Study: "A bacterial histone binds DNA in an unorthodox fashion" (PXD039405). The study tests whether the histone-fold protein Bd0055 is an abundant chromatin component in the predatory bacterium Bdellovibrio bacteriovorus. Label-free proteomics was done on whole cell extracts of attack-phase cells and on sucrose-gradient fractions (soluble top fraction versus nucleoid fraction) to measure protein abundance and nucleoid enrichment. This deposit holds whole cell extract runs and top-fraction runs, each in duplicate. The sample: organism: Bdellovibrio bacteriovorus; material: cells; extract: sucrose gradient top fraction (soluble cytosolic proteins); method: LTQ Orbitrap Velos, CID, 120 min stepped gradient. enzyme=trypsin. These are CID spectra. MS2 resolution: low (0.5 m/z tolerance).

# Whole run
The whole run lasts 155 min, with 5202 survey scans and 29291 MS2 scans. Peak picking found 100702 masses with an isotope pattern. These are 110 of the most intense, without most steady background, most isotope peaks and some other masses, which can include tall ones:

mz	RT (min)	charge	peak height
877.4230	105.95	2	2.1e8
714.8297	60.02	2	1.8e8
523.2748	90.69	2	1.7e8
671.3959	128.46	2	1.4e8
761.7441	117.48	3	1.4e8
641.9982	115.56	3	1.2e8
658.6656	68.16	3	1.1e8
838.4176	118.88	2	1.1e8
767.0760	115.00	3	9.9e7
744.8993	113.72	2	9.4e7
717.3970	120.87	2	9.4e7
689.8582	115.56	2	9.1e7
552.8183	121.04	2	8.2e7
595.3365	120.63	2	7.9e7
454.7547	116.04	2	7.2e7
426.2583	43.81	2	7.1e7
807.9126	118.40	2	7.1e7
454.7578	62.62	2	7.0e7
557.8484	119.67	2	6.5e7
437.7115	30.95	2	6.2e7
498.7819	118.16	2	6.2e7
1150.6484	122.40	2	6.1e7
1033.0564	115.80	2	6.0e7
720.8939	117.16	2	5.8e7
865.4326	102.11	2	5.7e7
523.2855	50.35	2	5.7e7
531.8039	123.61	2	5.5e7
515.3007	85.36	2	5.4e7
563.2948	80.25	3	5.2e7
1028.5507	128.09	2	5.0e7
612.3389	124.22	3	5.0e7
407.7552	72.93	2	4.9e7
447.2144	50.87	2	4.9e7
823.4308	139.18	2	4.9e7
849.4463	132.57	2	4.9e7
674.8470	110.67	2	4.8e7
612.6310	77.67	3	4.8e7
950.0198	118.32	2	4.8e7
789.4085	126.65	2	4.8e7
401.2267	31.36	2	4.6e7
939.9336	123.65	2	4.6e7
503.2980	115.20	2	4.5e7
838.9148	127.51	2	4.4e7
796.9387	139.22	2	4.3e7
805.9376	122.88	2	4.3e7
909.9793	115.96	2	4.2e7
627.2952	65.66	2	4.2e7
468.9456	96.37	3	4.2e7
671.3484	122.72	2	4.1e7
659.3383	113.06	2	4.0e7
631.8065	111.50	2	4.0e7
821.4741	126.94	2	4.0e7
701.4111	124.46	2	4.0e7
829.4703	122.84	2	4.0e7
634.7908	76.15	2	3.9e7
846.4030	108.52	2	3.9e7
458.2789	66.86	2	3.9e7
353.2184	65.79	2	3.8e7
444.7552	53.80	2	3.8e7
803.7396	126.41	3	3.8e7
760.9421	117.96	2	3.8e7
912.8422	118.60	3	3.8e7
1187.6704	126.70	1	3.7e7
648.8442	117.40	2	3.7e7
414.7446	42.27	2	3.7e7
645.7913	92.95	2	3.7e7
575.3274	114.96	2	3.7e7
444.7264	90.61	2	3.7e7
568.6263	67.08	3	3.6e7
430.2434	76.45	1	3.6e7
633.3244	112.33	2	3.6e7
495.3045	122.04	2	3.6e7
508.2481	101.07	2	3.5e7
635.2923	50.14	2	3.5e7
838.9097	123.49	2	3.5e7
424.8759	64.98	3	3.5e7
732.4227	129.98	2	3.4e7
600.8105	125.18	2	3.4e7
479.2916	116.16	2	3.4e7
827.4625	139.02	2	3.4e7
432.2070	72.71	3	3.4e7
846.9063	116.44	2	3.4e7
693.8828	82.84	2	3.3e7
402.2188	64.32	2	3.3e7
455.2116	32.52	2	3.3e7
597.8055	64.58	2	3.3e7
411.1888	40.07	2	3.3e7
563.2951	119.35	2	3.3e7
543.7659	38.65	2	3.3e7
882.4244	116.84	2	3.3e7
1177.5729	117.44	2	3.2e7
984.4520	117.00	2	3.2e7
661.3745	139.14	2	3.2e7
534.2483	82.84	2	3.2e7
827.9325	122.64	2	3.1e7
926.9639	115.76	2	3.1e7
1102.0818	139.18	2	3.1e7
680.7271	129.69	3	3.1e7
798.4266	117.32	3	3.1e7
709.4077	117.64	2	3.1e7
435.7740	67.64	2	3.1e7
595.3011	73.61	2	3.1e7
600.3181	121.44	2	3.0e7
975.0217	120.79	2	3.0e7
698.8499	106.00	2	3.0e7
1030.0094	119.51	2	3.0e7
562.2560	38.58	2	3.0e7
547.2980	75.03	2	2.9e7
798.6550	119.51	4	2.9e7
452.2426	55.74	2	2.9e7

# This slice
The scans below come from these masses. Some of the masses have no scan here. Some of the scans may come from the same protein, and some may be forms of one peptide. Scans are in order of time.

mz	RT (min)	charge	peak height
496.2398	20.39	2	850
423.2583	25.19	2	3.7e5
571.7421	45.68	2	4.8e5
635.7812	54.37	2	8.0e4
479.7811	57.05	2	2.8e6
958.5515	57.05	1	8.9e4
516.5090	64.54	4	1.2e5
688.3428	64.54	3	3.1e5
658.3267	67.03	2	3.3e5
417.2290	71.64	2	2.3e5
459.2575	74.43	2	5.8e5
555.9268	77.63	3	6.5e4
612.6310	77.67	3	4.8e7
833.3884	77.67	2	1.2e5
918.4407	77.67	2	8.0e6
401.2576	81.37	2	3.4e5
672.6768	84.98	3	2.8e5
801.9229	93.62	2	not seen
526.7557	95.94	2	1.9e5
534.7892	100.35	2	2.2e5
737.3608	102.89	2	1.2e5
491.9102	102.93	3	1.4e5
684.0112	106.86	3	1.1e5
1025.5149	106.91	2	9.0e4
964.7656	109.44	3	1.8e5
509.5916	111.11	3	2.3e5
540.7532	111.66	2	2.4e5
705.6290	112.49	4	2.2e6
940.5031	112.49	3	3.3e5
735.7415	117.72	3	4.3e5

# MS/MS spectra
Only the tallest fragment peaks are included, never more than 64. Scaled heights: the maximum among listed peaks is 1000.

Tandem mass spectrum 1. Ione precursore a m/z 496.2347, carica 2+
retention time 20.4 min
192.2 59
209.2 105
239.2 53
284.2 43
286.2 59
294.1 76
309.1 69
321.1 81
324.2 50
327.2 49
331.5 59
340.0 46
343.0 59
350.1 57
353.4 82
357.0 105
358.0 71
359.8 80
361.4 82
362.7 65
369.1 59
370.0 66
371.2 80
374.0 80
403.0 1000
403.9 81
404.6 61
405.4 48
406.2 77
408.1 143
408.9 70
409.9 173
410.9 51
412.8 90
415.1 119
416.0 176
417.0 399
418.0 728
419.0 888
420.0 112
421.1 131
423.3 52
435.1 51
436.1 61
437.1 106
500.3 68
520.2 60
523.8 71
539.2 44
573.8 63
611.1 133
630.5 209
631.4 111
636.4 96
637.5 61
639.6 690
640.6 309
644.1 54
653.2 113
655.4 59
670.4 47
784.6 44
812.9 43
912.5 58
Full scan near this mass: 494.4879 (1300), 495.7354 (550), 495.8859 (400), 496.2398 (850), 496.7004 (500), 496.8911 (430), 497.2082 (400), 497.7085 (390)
Marked peaks: none
Peptide call: unknown

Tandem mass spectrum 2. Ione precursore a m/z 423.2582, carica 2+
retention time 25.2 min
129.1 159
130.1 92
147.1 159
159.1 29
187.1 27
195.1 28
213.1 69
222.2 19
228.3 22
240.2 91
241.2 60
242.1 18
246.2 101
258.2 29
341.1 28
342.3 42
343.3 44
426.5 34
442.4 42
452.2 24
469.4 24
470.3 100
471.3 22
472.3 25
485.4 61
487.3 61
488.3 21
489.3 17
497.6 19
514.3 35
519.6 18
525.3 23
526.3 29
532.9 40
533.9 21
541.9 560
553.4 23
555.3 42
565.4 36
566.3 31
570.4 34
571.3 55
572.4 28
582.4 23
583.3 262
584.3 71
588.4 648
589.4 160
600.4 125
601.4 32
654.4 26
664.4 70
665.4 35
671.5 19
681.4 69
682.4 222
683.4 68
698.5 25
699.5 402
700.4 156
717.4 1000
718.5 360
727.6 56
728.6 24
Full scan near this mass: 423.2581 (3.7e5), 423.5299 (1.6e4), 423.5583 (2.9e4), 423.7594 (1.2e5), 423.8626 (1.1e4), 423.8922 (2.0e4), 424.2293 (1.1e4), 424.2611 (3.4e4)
Marked peaks: 147.1 -> y1 +K, 246.2 -> y2 +V, 588.4 -> y5 +TQL, 717.4 -> y6 +E, 258.2 -> b2 +KE, 600.4 -> b5 +TQL, 699.5 -> b6 +V, 129.1 -> y1-H2O, 228.3 -> y2-H2O, 570.4 -> y5-H2O, 240.2 -> b2-H2O, 470.3 -> b4-NH3, 582.4 -> b5-H2O, 583.3 -> b5-NH3, 681.4 -> b6-H2O, 682.4 -> b6-NH3, 471.3 -> b4-NH3 iso1, 584.3 -> b5-NH3 iso1, 589.4 -> y5 iso1, 601.4 -> b5 iso1, 683.4 -> b6-NH3 iso1, 718.5 -> y6 iso1
Peptide call: KETQLVK (0.99)
Source protein: HNH nuclease domain-containing protein (B9G79_15040, A0A1Z3NBE2)

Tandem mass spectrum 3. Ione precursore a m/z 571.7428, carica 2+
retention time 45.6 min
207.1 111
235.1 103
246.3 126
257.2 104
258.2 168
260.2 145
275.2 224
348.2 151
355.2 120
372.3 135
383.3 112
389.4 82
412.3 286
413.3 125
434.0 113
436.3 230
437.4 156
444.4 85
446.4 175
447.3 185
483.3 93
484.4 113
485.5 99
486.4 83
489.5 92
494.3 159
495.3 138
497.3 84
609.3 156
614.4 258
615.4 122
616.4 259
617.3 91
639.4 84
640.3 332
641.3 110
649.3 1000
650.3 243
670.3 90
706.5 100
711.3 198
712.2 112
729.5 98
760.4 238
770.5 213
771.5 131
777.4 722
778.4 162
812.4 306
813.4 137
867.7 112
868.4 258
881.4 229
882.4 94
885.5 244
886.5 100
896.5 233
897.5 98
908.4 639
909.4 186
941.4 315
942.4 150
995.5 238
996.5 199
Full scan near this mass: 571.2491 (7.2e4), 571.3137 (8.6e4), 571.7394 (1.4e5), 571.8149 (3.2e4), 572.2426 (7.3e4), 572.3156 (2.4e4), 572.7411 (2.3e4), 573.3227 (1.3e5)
Marked peaks: 275.2 -> y2 +QK, 447.3 -> y4 +GD, 649.3 -> y6 +DS, 777.4 -> y7 +Q, 389.4 -> y7 2+, 908.4 -> y8 +M, 995.5 -> y9 +S, 235.1 -> b2 +FS, 494.3 -> b4 +MQ, 609.3 -> b5 +D, 868.4 -> b8 +SGD, 257.2 -> y2-H2O, 258.2 -> y2-NH3, 760.4 -> y7-NH3, 348.2 -> b3-H2O, 207.1 -> a2, 650.3 -> y6 iso1, 778.4 -> y7 iso1, 909.4 -> y8 iso1
Peptide call: FSMQDSGDQK (0.99)
Source protein: Orotidine 5'-phosphate decarboxylase (pyrF, Q6MIZ8)

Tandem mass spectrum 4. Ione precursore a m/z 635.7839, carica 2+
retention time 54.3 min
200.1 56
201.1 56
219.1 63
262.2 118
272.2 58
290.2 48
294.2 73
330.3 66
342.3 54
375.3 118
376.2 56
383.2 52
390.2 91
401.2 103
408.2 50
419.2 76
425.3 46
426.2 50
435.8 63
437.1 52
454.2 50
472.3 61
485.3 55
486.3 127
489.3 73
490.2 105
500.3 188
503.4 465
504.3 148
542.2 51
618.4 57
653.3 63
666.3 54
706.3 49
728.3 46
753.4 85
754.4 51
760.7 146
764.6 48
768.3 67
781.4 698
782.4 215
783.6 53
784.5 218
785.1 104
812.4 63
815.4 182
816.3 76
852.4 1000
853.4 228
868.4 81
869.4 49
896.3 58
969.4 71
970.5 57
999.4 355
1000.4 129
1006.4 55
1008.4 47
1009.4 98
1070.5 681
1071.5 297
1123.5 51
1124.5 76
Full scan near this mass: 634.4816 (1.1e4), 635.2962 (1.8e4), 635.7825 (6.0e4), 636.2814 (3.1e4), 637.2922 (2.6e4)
Marked peaks: 262.2 -> y2 +DK, 375.3 -> y3 +I, 503.4 -> y4 +Q, 618.4 -> y5 +D, 781.4 -> y6 +Y, 852.4 -> y7 +A, 999.4 -> y8 +M(ox), 500.3 -> y8 2+, 1070.5 -> y9 +A, 201.1 -> b2 +AQ(deam), 272.2 -> b3 +A, 419.2 -> b4 +M(ox), 490.2 -> b5 +A, 653.3 -> b6 +Y, 768.3 -> b7 +D, 896.3 -> b8 +Q, 1009.4 -> b9 +I, 1124.5 -> b10 +D, 485.3 -> y4-H2O, 486.3 -> y4-NH3, 401.2 -> b4-H2O, 472.3 -> b5-H2O, 504.3 -> y4 iso1, 782.4 -> y6 iso1, 853.4 -> y7 iso1, 1000.4 -> y8 iso1, 1071.5 -> y9 iso1
Peptide call: AQ(deam)AM(ox)AYDQIDK (0.90)
Source protein: Elongation factor Tu (tuf, Q6MJ00)

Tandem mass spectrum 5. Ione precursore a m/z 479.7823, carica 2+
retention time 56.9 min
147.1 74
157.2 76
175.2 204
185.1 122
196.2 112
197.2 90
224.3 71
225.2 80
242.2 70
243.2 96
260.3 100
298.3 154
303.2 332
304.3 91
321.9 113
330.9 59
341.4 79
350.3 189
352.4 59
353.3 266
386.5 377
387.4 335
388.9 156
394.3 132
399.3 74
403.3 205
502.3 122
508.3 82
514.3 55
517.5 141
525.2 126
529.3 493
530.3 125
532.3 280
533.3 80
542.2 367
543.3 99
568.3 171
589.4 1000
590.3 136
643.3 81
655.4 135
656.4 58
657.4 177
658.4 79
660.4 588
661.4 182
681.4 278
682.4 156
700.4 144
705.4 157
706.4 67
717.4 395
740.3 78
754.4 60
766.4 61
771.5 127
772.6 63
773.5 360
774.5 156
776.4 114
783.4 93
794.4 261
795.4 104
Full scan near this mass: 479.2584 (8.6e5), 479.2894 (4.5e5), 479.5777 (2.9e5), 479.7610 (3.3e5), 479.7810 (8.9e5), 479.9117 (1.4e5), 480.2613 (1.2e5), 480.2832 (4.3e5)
Marked peaks: 147.1 -> y1 +K, 260.3 -> y2 +I, 502.3 -> y4 +LE, 589.4 -> y5 +S, 717.4 -> y6 +Q, 185.1 -> b2 +LA, 700.4 -> y6-NH3, 224.3 -> b3-H2O, 352.4 -> b4-H2O, 681.4 -> b7-H2O, 794.4 -> b8-H2O, 157.2 -> a2, 590.3 -> y5 iso1
Peptide call: LAGQSLEIK (0.98)
Source protein: Uncharacterized protein (AZI87_12235, A0A161PC15)

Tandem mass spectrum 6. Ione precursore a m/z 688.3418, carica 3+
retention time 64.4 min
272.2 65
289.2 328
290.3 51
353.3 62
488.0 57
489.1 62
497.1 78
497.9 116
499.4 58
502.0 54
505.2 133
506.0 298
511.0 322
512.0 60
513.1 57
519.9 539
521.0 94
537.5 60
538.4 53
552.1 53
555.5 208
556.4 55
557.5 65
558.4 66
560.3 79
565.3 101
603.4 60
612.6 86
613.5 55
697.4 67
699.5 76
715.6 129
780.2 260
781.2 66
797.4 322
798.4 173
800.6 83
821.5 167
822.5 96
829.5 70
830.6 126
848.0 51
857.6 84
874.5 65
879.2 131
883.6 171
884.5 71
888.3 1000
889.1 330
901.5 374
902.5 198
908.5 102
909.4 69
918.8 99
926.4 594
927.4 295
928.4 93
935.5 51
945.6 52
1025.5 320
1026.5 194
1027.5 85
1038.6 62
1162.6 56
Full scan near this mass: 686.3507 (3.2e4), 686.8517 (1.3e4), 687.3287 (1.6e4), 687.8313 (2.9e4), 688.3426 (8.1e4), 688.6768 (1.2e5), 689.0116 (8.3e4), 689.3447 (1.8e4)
Marked peaks: 289.2 -> y2 +NR, 505.2 -> y4 +TD, 797.4 -> y6 +YE, 926.4 -> y7 +E, 1025.5 -> y8 +V, 1162.6 -> y9 +H, 918.8 -> y16 2+, 499.4 -> b5, 612.6 -> b6 +I, 699.5 -> b7 +S, 800.6 -> b8 +T, 901.5 -> b9 +T, 1038.6 -> b10 +H, 519.9 -> b10 2+, 715.6 -> b13 2+ +VEY, 780.2 -> b14 2+ +E, 830.6 -> b15 2+ +T, 888.3 -> b16 2+ +D, 272.2 -> y2-NH3, 908.5 -> y7-H2O, 883.6 -> b9-H2O, 511.0 -> b10-H2O 2+, 821.5 -> b15-H2O 2+, 798.4 -> y6 iso1, 902.5 -> b9 iso1, 927.4 -> y7 iso1, 1026.5 -> y8 iso1
Peptide call: ARGITISTTHVEYETDNR (0.99)
Source protein: Elongation factor Tu (tuf, Q6MJ00)

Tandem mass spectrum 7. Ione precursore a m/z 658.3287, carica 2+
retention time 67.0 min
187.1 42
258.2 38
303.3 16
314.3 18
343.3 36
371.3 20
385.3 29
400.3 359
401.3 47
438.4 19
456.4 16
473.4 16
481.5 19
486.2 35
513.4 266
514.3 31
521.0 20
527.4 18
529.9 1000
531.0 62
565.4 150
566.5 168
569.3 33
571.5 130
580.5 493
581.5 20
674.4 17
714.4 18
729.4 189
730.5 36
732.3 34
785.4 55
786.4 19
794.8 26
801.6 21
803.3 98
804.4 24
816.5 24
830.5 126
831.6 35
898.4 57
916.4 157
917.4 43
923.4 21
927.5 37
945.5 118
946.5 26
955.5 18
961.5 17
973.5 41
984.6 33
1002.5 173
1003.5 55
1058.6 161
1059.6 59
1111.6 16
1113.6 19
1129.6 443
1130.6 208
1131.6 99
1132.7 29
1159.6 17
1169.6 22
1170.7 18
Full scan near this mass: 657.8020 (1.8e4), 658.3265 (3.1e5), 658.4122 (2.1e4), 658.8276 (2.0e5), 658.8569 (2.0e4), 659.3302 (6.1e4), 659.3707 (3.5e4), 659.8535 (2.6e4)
Marked peaks: 187.1 -> y2 +PA, 343.3 -> y3 +R, 400.3 -> y4 +G, 513.4 -> y5 +I, 729.4 -> y7 +SE, 830.5 -> y8 +T, 945.5 -> y9 +D, 1002.5 -> y10 +G, 1131.6 -> y11 +E, 566.5 -> y11 2+, 371.3 -> b4, 486.2 -> b5 +D, 674.4 -> b7 +TS, 803.3 -> b8 +E, 916.4 -> b9 +I, 973.5 -> b10 +G, 1129.6 -> b11 +R, 565.4 -> b11 2+, 927.5 -> y9-H2O, 984.6 -> y10-H2O, 569.3 -> b6-H2O, 785.4 -> b8-H2O, 898.4 -> b9-H2O, 955.5 -> b10-H2O, 401.3 -> y4 iso1, 514.3 -> y5 iso1, 730.5 -> y7 iso1, 786.4 -> b8-H2O iso1, 804.4 -> b8 iso1, 831.6 -> y8 iso1, 917.4 -> b9 iso1, 946.5 -> y9 iso1, 1003.5 -> y10 iso1, 1130.6 -> b11 iso1, 1132.7 -> y11 iso1
Peptide call: ALEGDTSEIGRPA (0.99)
Source protein: Elongation factor Tu (tuf, Q6MJ00)

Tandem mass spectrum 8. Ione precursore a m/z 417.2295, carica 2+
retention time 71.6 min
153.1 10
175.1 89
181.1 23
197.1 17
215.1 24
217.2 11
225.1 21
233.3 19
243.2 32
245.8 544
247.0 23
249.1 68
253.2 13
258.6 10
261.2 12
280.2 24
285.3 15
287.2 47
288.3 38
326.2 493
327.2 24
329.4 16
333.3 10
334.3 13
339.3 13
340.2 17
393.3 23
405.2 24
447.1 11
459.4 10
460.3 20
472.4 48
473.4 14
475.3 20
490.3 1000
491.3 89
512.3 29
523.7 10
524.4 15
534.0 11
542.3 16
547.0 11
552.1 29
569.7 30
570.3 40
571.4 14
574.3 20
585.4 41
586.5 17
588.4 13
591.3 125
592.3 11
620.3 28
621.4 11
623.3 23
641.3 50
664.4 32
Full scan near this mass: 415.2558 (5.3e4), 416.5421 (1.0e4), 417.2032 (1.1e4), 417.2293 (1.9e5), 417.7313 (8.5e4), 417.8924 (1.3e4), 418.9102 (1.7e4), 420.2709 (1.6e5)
Marked peaks: 175.1 -> y1 +R, 393.3 -> y3 +FA, 490.3 -> y4 +P, 245.8 -> y4 2+, 591.3 -> y5 +T, 243.2 -> b2 +EL, 574.3 -> y5-NH3, 225.1 -> b2-H2O, 326.2 -> b3-H2O, 570.3 -> b5-H2O, 641.3 -> b6-H2O, 215.1 -> a2, 491.3 -> y4 iso1, 571.4 -> b5-H2O iso1, 592.3 -> y5 iso1
Peptide call: ELTPFAR (0.85)
Source protein: Penicillin-binding protein (Bd0141, Q6MRE6)

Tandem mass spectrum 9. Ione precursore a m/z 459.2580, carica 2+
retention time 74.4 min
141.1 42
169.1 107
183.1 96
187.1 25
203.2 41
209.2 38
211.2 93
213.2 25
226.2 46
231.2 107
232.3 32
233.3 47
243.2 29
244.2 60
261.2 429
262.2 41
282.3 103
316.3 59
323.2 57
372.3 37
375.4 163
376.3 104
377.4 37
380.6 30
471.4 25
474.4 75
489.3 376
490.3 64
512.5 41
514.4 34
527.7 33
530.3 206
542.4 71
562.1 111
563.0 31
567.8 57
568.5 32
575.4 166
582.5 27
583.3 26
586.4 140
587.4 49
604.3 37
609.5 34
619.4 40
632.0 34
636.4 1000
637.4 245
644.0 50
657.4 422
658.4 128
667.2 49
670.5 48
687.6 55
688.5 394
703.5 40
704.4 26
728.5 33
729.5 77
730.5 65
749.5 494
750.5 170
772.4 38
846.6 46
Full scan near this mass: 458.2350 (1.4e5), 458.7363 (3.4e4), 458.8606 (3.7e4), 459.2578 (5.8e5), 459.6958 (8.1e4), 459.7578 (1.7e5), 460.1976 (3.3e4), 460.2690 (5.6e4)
Marked peaks: 261.2 -> y2 +NK, 489.3 -> y4 +LD, 636.4 -> y5 +F, 749.5 -> y6 +I, 375.4 -> y6 2+, 846.6 -> y7 +P, 169.1 -> b2 +AP, 282.3 -> b3 +I, 542.4 -> b5 +FL, 657.4 -> b6 +D, 243.2 -> y2-H2O, 244.2 -> y2-NH3, 471.4 -> y4-H2O, 619.4 -> y5-NH3, 141.1 -> a2, 514.4 -> a5, 490.3 -> y4 iso1, 637.4 -> y5 iso1, 658.4 -> b6 iso1, 750.5 -> y6 iso1
Peptide call: APIFLDNK (0.99)
Source protein: Orotidine 5'-phosphate decarboxylase (pyrF, Q6MIZ8)

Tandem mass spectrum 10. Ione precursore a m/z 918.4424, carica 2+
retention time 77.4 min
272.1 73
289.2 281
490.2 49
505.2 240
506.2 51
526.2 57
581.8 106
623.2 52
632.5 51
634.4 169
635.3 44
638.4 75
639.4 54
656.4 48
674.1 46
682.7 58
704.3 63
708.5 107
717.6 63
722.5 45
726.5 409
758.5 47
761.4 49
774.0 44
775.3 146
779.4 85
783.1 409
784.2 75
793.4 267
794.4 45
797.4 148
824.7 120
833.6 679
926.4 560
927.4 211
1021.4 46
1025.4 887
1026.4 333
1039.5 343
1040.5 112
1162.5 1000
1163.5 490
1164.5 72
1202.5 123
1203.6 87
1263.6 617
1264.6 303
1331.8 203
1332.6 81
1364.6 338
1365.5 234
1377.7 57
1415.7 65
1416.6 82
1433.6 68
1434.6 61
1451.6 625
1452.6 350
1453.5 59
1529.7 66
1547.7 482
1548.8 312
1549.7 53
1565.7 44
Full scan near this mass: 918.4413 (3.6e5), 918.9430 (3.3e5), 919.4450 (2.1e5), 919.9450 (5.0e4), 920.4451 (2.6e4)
Against scan 6, this peptide measures about 227.13 Da lighter. Recurring here: that scan's y2, y4, y6, y7, y8 and y9.
Marked peaks: 289.2 -> y2 +NR, 505.2 -> y4 +TD, 634.4 -> y5 +E, 797.4 -> y6 +Y, 926.4 -> y7 +E, 1025.4 -> y8 +V, 1162.5 -> y9 +H, 581.8 -> y9 2+, 1263.6 -> y10 +T, 632.5 -> y10 2+, 1364.6 -> y11 +T, 1451.6 -> y12 +S, 726.5 -> y12 2+, 783.1 -> y13 2+ +I, 833.6 -> y14 2+ +T, 1039.5 -> b10, 1202.5 -> b11 +Y, 1331.8 -> b12 +E, 1547.7 -> b14 +TD, 623.2 -> y10-H2O 2+, 1433.6 -> y12-H2O, 656.4 -> b7-H2O, 793.4 -> b8-H2O, 1021.4 -> b10-H2O, 1415.7 -> b13-NH3, 1529.7 -> b14-H2O, 506.2 -> y4 iso1, 635.3 -> y5 iso1, 927.4 -> y7 iso1, 1026.4 -> y8 iso1, 1040.5 -> b10 iso1, 1163.5 -> y9 iso1, 1203.6 -> b11 iso1, 1264.6 -> y10 iso1, 1332.6 -> b12 iso1, 1365.5 -> y11 iso1, 1452.6 -> y12 iso1, 1548.8 -> b14 iso1
Peptide call: GITISTTHVEYETDNR (0.99)
Source protein: Elongation factor Tu (tuf, Q6MJ00)

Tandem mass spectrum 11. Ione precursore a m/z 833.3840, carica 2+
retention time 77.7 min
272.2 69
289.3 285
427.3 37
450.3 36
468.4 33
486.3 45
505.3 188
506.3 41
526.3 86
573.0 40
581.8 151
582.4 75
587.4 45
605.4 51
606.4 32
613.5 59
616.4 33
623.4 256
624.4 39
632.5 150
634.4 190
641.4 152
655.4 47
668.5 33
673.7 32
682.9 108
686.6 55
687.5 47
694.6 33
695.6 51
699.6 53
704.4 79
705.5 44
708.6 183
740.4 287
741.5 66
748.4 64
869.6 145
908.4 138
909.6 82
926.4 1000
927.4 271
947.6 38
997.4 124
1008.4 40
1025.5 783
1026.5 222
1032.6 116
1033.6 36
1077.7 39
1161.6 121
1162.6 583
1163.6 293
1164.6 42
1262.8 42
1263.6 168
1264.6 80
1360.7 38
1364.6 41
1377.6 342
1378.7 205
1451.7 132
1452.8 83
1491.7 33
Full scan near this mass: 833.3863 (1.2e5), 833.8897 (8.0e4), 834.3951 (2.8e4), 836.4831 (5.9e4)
Compared with scan 10, this peptide measures about 170.12 Da lighter. The two peak together, so the shorter may have broken off the longer in the ion source. Shared peaks include scan 10's y5, y7, y8, y9, y10, y10 2+, y11 and y12. Shifted by that mass: that scan's b10 to 869.6 (b8 here), b11 to 1032.6 (b9 here), b12 to 1161.6 (b10 here), b14 to 1377.6 (b12 here).
Marked peaks: 289.3 -> y2 +NR, 505.3 -> y4 +TD, 634.4 -> y5 +E, 926.4 -> y7 +EY, 1025.5 -> y8 +V, 1162.6 -> y9 +H, 1263.6 -> y10 +T, 632.5 -> y10 2+, 1364.6 -> y11 +T, 682.9 -> y11 2+, 1451.7 -> y12 +S, 641.4 -> b6, 740.4 -> b7 +V, 869.6 -> b8 +E, 1032.6 -> b9 +Y, 1161.6 -> b10 +E, 1377.6 -> b12 +TD, 1491.7 -> b13 +N, 272.2 -> y2-NH3, 616.4 -> y5-H2O, 908.4 -> y7-H2O, 486.3 -> b5-H2O, 623.4 -> b6-H2O, 613.5 -> a6, 506.3 -> y4 iso1, 741.5 -> b7 iso1, 909.6 -> y7-H2O iso1, 927.4 -> y7 iso1, 1026.5 -> y8 iso1, 1033.6 -> b9 iso1, 1163.6 -> y9 iso1, 1264.6 -> y10 iso1, 1378.7 -> b12 iso1, 1452.8 -> y12 iso1
Peptide call: TISTTHVEYETDNR (0.99)
Source protein: Elongation factor Tu (tuf, Q6MJ00)

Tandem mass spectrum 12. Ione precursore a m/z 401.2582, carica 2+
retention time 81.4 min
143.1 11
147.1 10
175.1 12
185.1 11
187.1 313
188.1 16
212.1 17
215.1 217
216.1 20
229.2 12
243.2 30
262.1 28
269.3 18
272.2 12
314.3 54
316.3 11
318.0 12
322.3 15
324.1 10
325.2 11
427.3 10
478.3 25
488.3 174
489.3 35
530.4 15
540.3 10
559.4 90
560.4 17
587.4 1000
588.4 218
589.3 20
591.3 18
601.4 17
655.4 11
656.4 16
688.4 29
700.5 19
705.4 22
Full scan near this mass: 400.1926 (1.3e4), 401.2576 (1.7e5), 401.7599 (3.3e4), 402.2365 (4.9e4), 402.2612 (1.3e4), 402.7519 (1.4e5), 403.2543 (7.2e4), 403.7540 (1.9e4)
Marked peaks: 262.1 -> y2 +DK, 488.3 -> y4 +LL, 587.4 -> y5 +V, 215.1 -> b2 +TL, 314.3 -> b3 +V, 187.1 -> a2, 489.3 -> y4 iso1, 588.4 -> y5 iso1
Peptide call: TLVLLDK (0.99)
Source protein: ABC-type organic solvent resistance transport system substrate-bindin protein (Bd3803, Q6MGW6)

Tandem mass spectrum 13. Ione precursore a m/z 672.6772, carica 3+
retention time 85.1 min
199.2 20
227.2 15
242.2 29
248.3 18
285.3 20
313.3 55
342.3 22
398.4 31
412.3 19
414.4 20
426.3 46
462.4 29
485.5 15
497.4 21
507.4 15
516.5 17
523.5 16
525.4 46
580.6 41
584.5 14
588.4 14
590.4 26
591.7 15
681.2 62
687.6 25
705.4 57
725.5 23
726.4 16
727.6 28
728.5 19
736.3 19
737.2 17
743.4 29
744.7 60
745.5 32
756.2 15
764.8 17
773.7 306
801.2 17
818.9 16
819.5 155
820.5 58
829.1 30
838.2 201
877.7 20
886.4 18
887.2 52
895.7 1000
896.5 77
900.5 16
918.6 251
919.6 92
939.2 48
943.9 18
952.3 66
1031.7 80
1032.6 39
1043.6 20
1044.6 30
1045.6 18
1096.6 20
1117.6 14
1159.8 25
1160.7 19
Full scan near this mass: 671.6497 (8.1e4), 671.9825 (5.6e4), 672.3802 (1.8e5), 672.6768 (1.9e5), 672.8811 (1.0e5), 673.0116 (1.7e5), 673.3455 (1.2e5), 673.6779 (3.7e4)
Marked peaks: 687.6 -> y6, 681.2 -> y13 2+, 744.7 -> y14 2+ +Q, 773.7 -> y15 2+ +G, 838.2 -> y16 2+ +E, 895.7 -> y17 2+ +D, 952.3 -> y18 2+ +L, 342.3 -> b3 +LLD
Peptide call: LLDEGQAGDNC(cam)GVLLRGTK (0.99)
Source protein: Elongation factor Tu (tuf, Q6MJ00)

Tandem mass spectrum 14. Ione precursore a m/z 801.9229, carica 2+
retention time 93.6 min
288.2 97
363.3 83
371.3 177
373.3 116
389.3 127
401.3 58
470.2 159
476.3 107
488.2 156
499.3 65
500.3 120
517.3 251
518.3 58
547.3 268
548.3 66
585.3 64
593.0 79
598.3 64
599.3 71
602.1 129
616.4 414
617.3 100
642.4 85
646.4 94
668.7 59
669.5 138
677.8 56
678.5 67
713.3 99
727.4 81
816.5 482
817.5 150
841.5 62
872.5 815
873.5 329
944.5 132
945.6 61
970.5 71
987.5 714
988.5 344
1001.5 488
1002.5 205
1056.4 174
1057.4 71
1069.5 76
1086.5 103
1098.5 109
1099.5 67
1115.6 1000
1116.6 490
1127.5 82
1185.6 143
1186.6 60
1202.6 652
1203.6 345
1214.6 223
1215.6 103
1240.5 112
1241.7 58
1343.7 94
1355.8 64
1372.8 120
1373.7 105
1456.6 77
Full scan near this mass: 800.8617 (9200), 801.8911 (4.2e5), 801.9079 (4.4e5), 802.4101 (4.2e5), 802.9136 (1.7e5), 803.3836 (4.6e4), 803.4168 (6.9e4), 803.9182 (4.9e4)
Marked peaks: none
Peptide call: no confident match

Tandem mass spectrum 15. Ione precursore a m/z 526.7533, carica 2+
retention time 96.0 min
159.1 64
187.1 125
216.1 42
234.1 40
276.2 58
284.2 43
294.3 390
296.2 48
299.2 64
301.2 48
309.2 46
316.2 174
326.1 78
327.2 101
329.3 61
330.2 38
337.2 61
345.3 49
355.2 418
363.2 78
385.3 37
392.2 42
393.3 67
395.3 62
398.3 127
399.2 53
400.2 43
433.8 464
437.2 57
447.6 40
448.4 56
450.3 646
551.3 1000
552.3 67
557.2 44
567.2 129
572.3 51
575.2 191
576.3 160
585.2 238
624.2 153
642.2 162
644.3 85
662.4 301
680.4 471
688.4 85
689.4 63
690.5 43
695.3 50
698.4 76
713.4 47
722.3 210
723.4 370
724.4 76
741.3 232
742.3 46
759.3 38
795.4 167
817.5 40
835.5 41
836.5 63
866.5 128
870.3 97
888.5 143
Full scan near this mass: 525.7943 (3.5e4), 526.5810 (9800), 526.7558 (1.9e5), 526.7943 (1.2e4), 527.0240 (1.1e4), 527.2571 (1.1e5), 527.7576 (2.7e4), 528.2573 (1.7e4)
Marked peaks: 294.3 -> y2 +FK, 393.3 -> y3 +V, 450.3 -> y4 +G, 551.3 -> y5 +T, 680.4 -> y6 +E, 866.5 -> y7 +W, 433.8 -> y7 2+, 187.1 -> b2 +EG, 759.3 -> b7, 355.2 -> b3-H2O, 585.2 -> b5-H2O, 642.2 -> b6-H2O, 741.3 -> b7-H2O, 888.5 -> b8-H2O, 345.3 -> a3, 575.2 -> a5, 552.3 -> y5 iso1, 742.3 -> b7-H2O iso1
Peptide call: EGWETGVFK (0.99)
Source protein: Penicillin-binding protein (Bd0141, Q6MRE6)

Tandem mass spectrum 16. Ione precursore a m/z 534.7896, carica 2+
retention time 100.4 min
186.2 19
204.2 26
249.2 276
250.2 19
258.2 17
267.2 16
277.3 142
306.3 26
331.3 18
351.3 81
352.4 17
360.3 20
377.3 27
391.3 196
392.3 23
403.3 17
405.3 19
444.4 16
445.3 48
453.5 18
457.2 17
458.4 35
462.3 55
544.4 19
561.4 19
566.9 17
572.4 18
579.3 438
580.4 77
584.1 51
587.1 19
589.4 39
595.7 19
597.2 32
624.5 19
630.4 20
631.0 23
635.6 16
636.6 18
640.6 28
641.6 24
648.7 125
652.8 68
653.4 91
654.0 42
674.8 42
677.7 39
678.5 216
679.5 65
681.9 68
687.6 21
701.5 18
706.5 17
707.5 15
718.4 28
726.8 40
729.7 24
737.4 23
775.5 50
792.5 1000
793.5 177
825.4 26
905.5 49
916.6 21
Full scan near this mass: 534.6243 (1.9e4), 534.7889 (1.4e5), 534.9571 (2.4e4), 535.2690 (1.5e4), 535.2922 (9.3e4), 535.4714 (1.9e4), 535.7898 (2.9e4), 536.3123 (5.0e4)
Marked peaks: 204.2 -> y2 +GK, 351.3 -> y3 +F, 579.3 -> y5 +VE, 678.5 -> y6 +V, 792.5 -> y7 +N, 277.3 -> b2 +YL, 391.3 -> b3 +N, 589.4 -> b5 +VV, 718.4 -> b6 +E, 775.5 -> y7-NH3, 249.2 -> a2, 352.4 -> y3 iso1, 392.3 -> b3 iso1, 580.4 -> y5 iso1, 679.5 -> y6 iso1, 793.5 -> y7 iso1
Peptide call: YLNVVEFGK (0.99)
Source protein: Penicillin-binding protein (Bd0141, Q6MRE6)

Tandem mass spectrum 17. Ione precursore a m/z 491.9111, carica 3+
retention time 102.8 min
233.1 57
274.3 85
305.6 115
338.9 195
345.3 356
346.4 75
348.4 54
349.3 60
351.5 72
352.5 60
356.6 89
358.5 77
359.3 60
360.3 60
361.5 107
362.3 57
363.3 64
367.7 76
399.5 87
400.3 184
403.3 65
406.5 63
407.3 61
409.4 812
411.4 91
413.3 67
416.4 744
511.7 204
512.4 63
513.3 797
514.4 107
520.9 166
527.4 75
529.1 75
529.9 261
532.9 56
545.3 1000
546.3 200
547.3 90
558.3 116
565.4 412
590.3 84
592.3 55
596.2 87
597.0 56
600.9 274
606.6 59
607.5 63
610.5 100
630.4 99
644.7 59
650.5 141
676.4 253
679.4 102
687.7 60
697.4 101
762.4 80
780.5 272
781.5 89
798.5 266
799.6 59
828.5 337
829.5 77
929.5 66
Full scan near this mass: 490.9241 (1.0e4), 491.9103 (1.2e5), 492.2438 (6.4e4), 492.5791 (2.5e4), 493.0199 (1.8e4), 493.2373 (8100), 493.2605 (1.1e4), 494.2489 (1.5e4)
Marked peaks: 274.3 -> y2 +VR, 345.3 -> y3 +A, 416.4 -> y4 +A, 545.3 -> y5 +E, 676.4 -> y6 +M, 338.9 -> y6 2+, 513.3 -> b4, 610.5 -> b5 +P, 697.4 -> b6 +S, 349.3 -> b6 2+, 798.5 -> b7 +T, 929.5 -> b8 +M, 529.9 -> b9 2+ +E, 565.4 -> b10 2+ +A, 600.9 -> b11 2+ +A, 650.5 -> b12 2+ +V, 527.4 -> y5-H2O, 679.4 -> b6-H2O, 780.5 -> b7-H2O, 520.9 -> b9-H2O 2+, 514.4 -> b4 iso1, 546.3 -> y5 iso1, 781.5 -> b7-H2O iso1, 799.6 -> b7 iso1
Peptide call: HFDIPSTMEAAVR (0.99)
Source protein: Orotidine 5'-phosphate decarboxylase (pyrF, Q6MIZ8)

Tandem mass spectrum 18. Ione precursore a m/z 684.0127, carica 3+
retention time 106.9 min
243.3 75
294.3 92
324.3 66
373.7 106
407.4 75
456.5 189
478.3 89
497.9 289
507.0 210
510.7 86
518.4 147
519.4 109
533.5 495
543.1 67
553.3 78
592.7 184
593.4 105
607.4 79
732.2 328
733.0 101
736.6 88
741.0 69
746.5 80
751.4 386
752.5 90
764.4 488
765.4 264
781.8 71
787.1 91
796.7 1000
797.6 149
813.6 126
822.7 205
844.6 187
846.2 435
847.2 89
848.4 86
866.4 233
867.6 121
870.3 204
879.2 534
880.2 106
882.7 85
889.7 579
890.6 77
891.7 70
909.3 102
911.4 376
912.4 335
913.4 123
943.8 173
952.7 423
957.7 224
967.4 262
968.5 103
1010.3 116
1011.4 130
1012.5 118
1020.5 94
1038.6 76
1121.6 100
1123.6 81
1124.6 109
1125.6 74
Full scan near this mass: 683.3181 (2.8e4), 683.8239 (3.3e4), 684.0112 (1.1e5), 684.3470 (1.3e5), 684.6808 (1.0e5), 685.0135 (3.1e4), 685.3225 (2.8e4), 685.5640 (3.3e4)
Marked peaks: 294.3 -> y2 +FK, 407.4 -> y3 +L, 478.3 -> y4 +A, 607.4 -> y5 +E, 751.4 -> y7 +GS, 866.4 -> y8 +D, 967.4 -> y9 +T, 1038.6 -> y10 +A, 764.4 -> b7, 911.4 -> b8 +F, 456.5 -> b8 2+, 507.0 -> b9 2+ +T, 592.7 -> b11 2+ +AT, 787.1 -> b15 2+, 822.7 -> b16 2+ +A, 879.2 -> b17 2+ +L, 952.7 -> b18 2+ +F, 1020.5 -> y10-H2O, 1121.6 -> y11-H2O, 746.5 -> b7-H2O, 497.9 -> b9-H2O 2+, 533.5 -> b10-H2O 2+, 752.5 -> y7 iso1, 765.4 -> b7 iso1, 867.6 -> y8 iso1, 968.5 -> y9 iso1
Peptide call: HIQNATVFTATDGSEALFK (0.99)
Source protein: Cyclic AMP receptor protein,catabolite gene activator (Bd3056, Q6MIU2)

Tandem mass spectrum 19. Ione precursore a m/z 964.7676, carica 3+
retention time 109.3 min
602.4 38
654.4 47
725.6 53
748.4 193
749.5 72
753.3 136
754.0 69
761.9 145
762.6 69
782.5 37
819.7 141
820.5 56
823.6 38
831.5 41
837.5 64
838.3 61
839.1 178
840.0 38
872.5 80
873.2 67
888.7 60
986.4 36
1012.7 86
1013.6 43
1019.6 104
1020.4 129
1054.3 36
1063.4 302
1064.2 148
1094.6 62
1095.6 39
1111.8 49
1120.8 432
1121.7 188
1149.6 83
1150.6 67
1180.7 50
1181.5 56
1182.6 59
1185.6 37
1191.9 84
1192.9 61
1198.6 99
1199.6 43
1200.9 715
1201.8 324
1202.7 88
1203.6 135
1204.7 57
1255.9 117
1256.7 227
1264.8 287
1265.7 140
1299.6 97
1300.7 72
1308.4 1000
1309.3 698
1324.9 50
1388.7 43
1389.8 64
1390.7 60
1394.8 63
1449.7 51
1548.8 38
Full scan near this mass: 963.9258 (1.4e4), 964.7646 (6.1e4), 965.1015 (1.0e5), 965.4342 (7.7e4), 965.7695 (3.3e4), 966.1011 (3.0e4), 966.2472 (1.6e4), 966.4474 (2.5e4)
Marked peaks: 748.4 -> y6, 1012.7 -> y8 +TY, 1149.6 -> y9 +H, 654.4 -> y11 2+ +SA, 1394.8 -> y12 +S, 761.9 -> y13 2+ +Q, 819.7 -> y14 2+ +D, 1019.6 -> y18 2+, 1063.4 -> y19 2+ +S, 1120.8 -> y20 2+ +D, 1200.9 -> y21 2+ +C(cam), 1264.8 -> y22 2+ +Q, 1308.4 -> y23 2+ +S, 1389.8 -> y24 2+ +Y, 986.4 -> b8, 1198.6 -> b10 +LV, 839.1 -> y15-H2O 2+, 1191.9 -> y21-H2O 2+, 1180.7 -> b10-H2O, 872.5 -> b16 2+ or y23 3+, 749.5 -> y6 iso1, 1013.6 -> y8 iso1, 1150.6 -> y9 iso1, 1199.6 -> b10 iso1
Peptide call: NYSQC(cam)DSMLVGDQSSAHTYPYIEVK (0.99)
Source protein: ABC transporter permease (sufB, Q6MRA6)

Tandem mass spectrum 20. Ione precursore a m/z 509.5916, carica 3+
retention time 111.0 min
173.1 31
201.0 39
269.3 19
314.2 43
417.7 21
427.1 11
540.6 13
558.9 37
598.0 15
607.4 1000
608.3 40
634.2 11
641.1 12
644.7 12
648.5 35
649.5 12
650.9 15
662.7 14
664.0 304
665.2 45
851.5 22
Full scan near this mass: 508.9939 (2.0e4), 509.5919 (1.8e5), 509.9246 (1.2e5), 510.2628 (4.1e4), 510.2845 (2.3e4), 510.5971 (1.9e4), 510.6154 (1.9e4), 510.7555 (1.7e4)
Marked peaks: none
Peptide call: not identified

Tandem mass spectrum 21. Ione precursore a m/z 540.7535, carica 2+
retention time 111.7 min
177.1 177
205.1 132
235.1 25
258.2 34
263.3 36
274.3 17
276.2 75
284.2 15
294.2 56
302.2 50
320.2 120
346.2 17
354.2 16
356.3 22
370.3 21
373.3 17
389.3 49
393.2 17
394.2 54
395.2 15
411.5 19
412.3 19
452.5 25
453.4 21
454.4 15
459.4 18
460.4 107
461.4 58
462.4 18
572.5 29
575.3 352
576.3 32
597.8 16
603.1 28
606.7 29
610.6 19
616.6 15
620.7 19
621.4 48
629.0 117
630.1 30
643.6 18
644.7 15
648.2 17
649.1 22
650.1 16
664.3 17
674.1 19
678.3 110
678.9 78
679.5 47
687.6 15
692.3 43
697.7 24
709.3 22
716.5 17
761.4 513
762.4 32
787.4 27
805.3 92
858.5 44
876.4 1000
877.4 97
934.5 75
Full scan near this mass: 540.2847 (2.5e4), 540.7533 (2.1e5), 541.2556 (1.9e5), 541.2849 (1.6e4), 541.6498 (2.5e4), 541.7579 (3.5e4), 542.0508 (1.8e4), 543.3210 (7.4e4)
Marked peaks: 276.2 -> y2 +EK, 389.3 -> y3 +I, 460.4 -> y4 +A, 575.3 -> y5 +D, 761.4 -> y6 +W, 876.4 -> y7 +D, 205.1 -> b2 +GF, 320.2 -> b3 +D, 621.4 -> b5 +WD, 692.3 -> b6 +A, 805.3 -> b7 +I, 934.5 -> b8 +E, 258.2 -> y2-H2O, 858.5 -> y7-H2O, 302.2 -> b3-H2O, 787.4 -> b7-H2O, 177.1 -> a2, 576.3 -> y5 iso1, 762.4 -> y6 iso1, 877.4 -> y7 iso1
Peptide call: GFDWDAIEK (0.99)
Source protein: Penicillin-binding protein (Bd0141, Q6MRE6)

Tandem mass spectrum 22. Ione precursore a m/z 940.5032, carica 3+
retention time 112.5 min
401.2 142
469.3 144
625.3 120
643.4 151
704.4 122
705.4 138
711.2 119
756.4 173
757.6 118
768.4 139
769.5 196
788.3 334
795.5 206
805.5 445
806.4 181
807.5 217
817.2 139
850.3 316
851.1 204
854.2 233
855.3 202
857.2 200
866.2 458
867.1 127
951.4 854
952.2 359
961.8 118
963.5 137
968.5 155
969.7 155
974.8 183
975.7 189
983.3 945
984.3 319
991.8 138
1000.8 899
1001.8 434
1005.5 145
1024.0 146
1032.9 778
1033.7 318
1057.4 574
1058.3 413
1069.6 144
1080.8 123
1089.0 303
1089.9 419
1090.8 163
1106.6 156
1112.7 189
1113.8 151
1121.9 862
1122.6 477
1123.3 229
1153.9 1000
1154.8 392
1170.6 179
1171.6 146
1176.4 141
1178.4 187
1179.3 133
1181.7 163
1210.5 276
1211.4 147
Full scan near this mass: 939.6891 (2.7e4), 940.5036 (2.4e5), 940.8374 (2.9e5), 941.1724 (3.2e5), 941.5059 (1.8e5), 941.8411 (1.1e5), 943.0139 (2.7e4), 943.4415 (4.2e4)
Marked peaks: 469.3 -> y3 +M(ox)FR, 711.2 -> y5 +IE, 768.4 -> y6 +G, 968.5 -> y8 +VT, 1069.6 -> y9 +T, 1170.6 -> y10 +T, 1032.9 -> y18 2+, 1089.0 -> y19 2+ +I, 1153.9 -> y20 2+ +E, 1210.5 -> y21 2+ +I, 850.3 -> y22 3+ +E, 401.2 -> b4, 643.4 -> b6 +IE, 756.4 -> b7 +I, 1176.4 -> b22 2+, 625.3 -> b6-H2O, 1171.6 -> y10 iso1
Peptide call: VGDEIEIIGIRPTQKTTVTGIEM(ox)FR (0.90)
Source protein: a variant or close relative of Elongation factor Tu (tuf, Q6MJ00)

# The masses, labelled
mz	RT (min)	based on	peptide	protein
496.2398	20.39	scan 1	not assigned	-
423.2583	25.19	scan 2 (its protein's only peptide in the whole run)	KETQLVK	HNH nuclease domain-containing protein (A0A1Z3NBE2) (rests on one peptide)
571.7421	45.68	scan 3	FSMQDSGDQK	pyrF
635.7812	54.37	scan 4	AQ(deam)AM(ox)AYDQIDK	tuf
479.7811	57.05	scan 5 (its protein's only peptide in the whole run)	LAGQSLEIK	Uncharacterized protein (A0A161PC15) (rests on one peptide)
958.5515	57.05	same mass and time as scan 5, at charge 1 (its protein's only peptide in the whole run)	LAGQSLEIK	Uncharacterized protein (A0A161PC15) (rests on one peptide)
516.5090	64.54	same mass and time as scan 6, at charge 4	ARGITISTTHVEYETDNR	tuf
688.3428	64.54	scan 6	ARGITISTTHVEYETDNR	tuf
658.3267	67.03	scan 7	ALEGDTSEIGRPA	tuf
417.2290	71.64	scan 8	ELTPFAR	Penicillin-binding protein (Q6MRE6)
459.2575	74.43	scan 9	APIFLDNK	pyrF
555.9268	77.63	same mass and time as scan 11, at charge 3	TISTTHVEYETDNR	tuf
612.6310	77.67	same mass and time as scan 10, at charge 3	GITISTTHVEYETDNR	tuf
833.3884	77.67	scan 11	TISTTHVEYETDNR	tuf
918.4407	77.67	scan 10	GITISTTHVEYETDNR	tuf
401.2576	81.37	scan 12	TLVLLDK	ABC-type organic solvent resistance transport system substrate-bindin protein (Q6MGW6)
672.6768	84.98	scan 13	LLDEGQAGDNC(cam)GVLLRGTK	tuf
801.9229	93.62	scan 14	not assigned	-
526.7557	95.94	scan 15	EGWETGVFK	Penicillin-binding protein (Q6MRE6)
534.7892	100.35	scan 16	YLNVVEFGK	Penicillin-binding protein (Q6MRE6)
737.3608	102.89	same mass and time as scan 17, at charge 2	HFDIPSTMEAAVR	pyrF
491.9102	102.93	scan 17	HFDIPSTMEAAVR	pyrF
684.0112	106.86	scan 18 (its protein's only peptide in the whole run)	HIQNATVFTATDGSEALFK	Cyclic AMP receptor protein,catabolite gene activator (Q6MIU2) (rests on one peptide)
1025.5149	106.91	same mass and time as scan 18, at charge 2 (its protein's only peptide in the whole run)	HIQNATVFTATDGSEALFK	Cyclic AMP receptor protein,catabolite gene activator (Q6MIU2) (rests on one peptide)
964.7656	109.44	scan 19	NYSQC(cam)DSMLVGDQSSAHTYPYIEVK	sufB
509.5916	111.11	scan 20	not assigned	-
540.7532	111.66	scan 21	GFDWDAIEK	Penicillin-binding protein (Q6MRE6)
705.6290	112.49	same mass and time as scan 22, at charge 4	VGDEIEIIGIRPTQKTTVTGIEM(ox)FR	a variant or close relative of tuf
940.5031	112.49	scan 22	VGDEIEIIGIRPTQKTTVTGIEM(ox)FR	a variant or close relative of tuf
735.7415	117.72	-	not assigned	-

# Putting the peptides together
- Scans 3, 9 and 17: 3 peptides of Orotidine 5'-phosphate decarboxylase (pyrF, Q6MIZ8). These scans cover residues 62-82 and 187-196 of its 239 residues.
- Scans 4, 6, 7, 10, 11, 13 and 22: 7 peptides of Elongation factor Tu (tuf, Q6MJ00) or of its close relatives.
- Scans 8, 15, 16 and 21: 4 peptides of Penicillin-binding protein (Bd0141, Q6MRE6). These scans cover residues 80-88, 92-100, 148-156 and 202-208 of its 277 residues.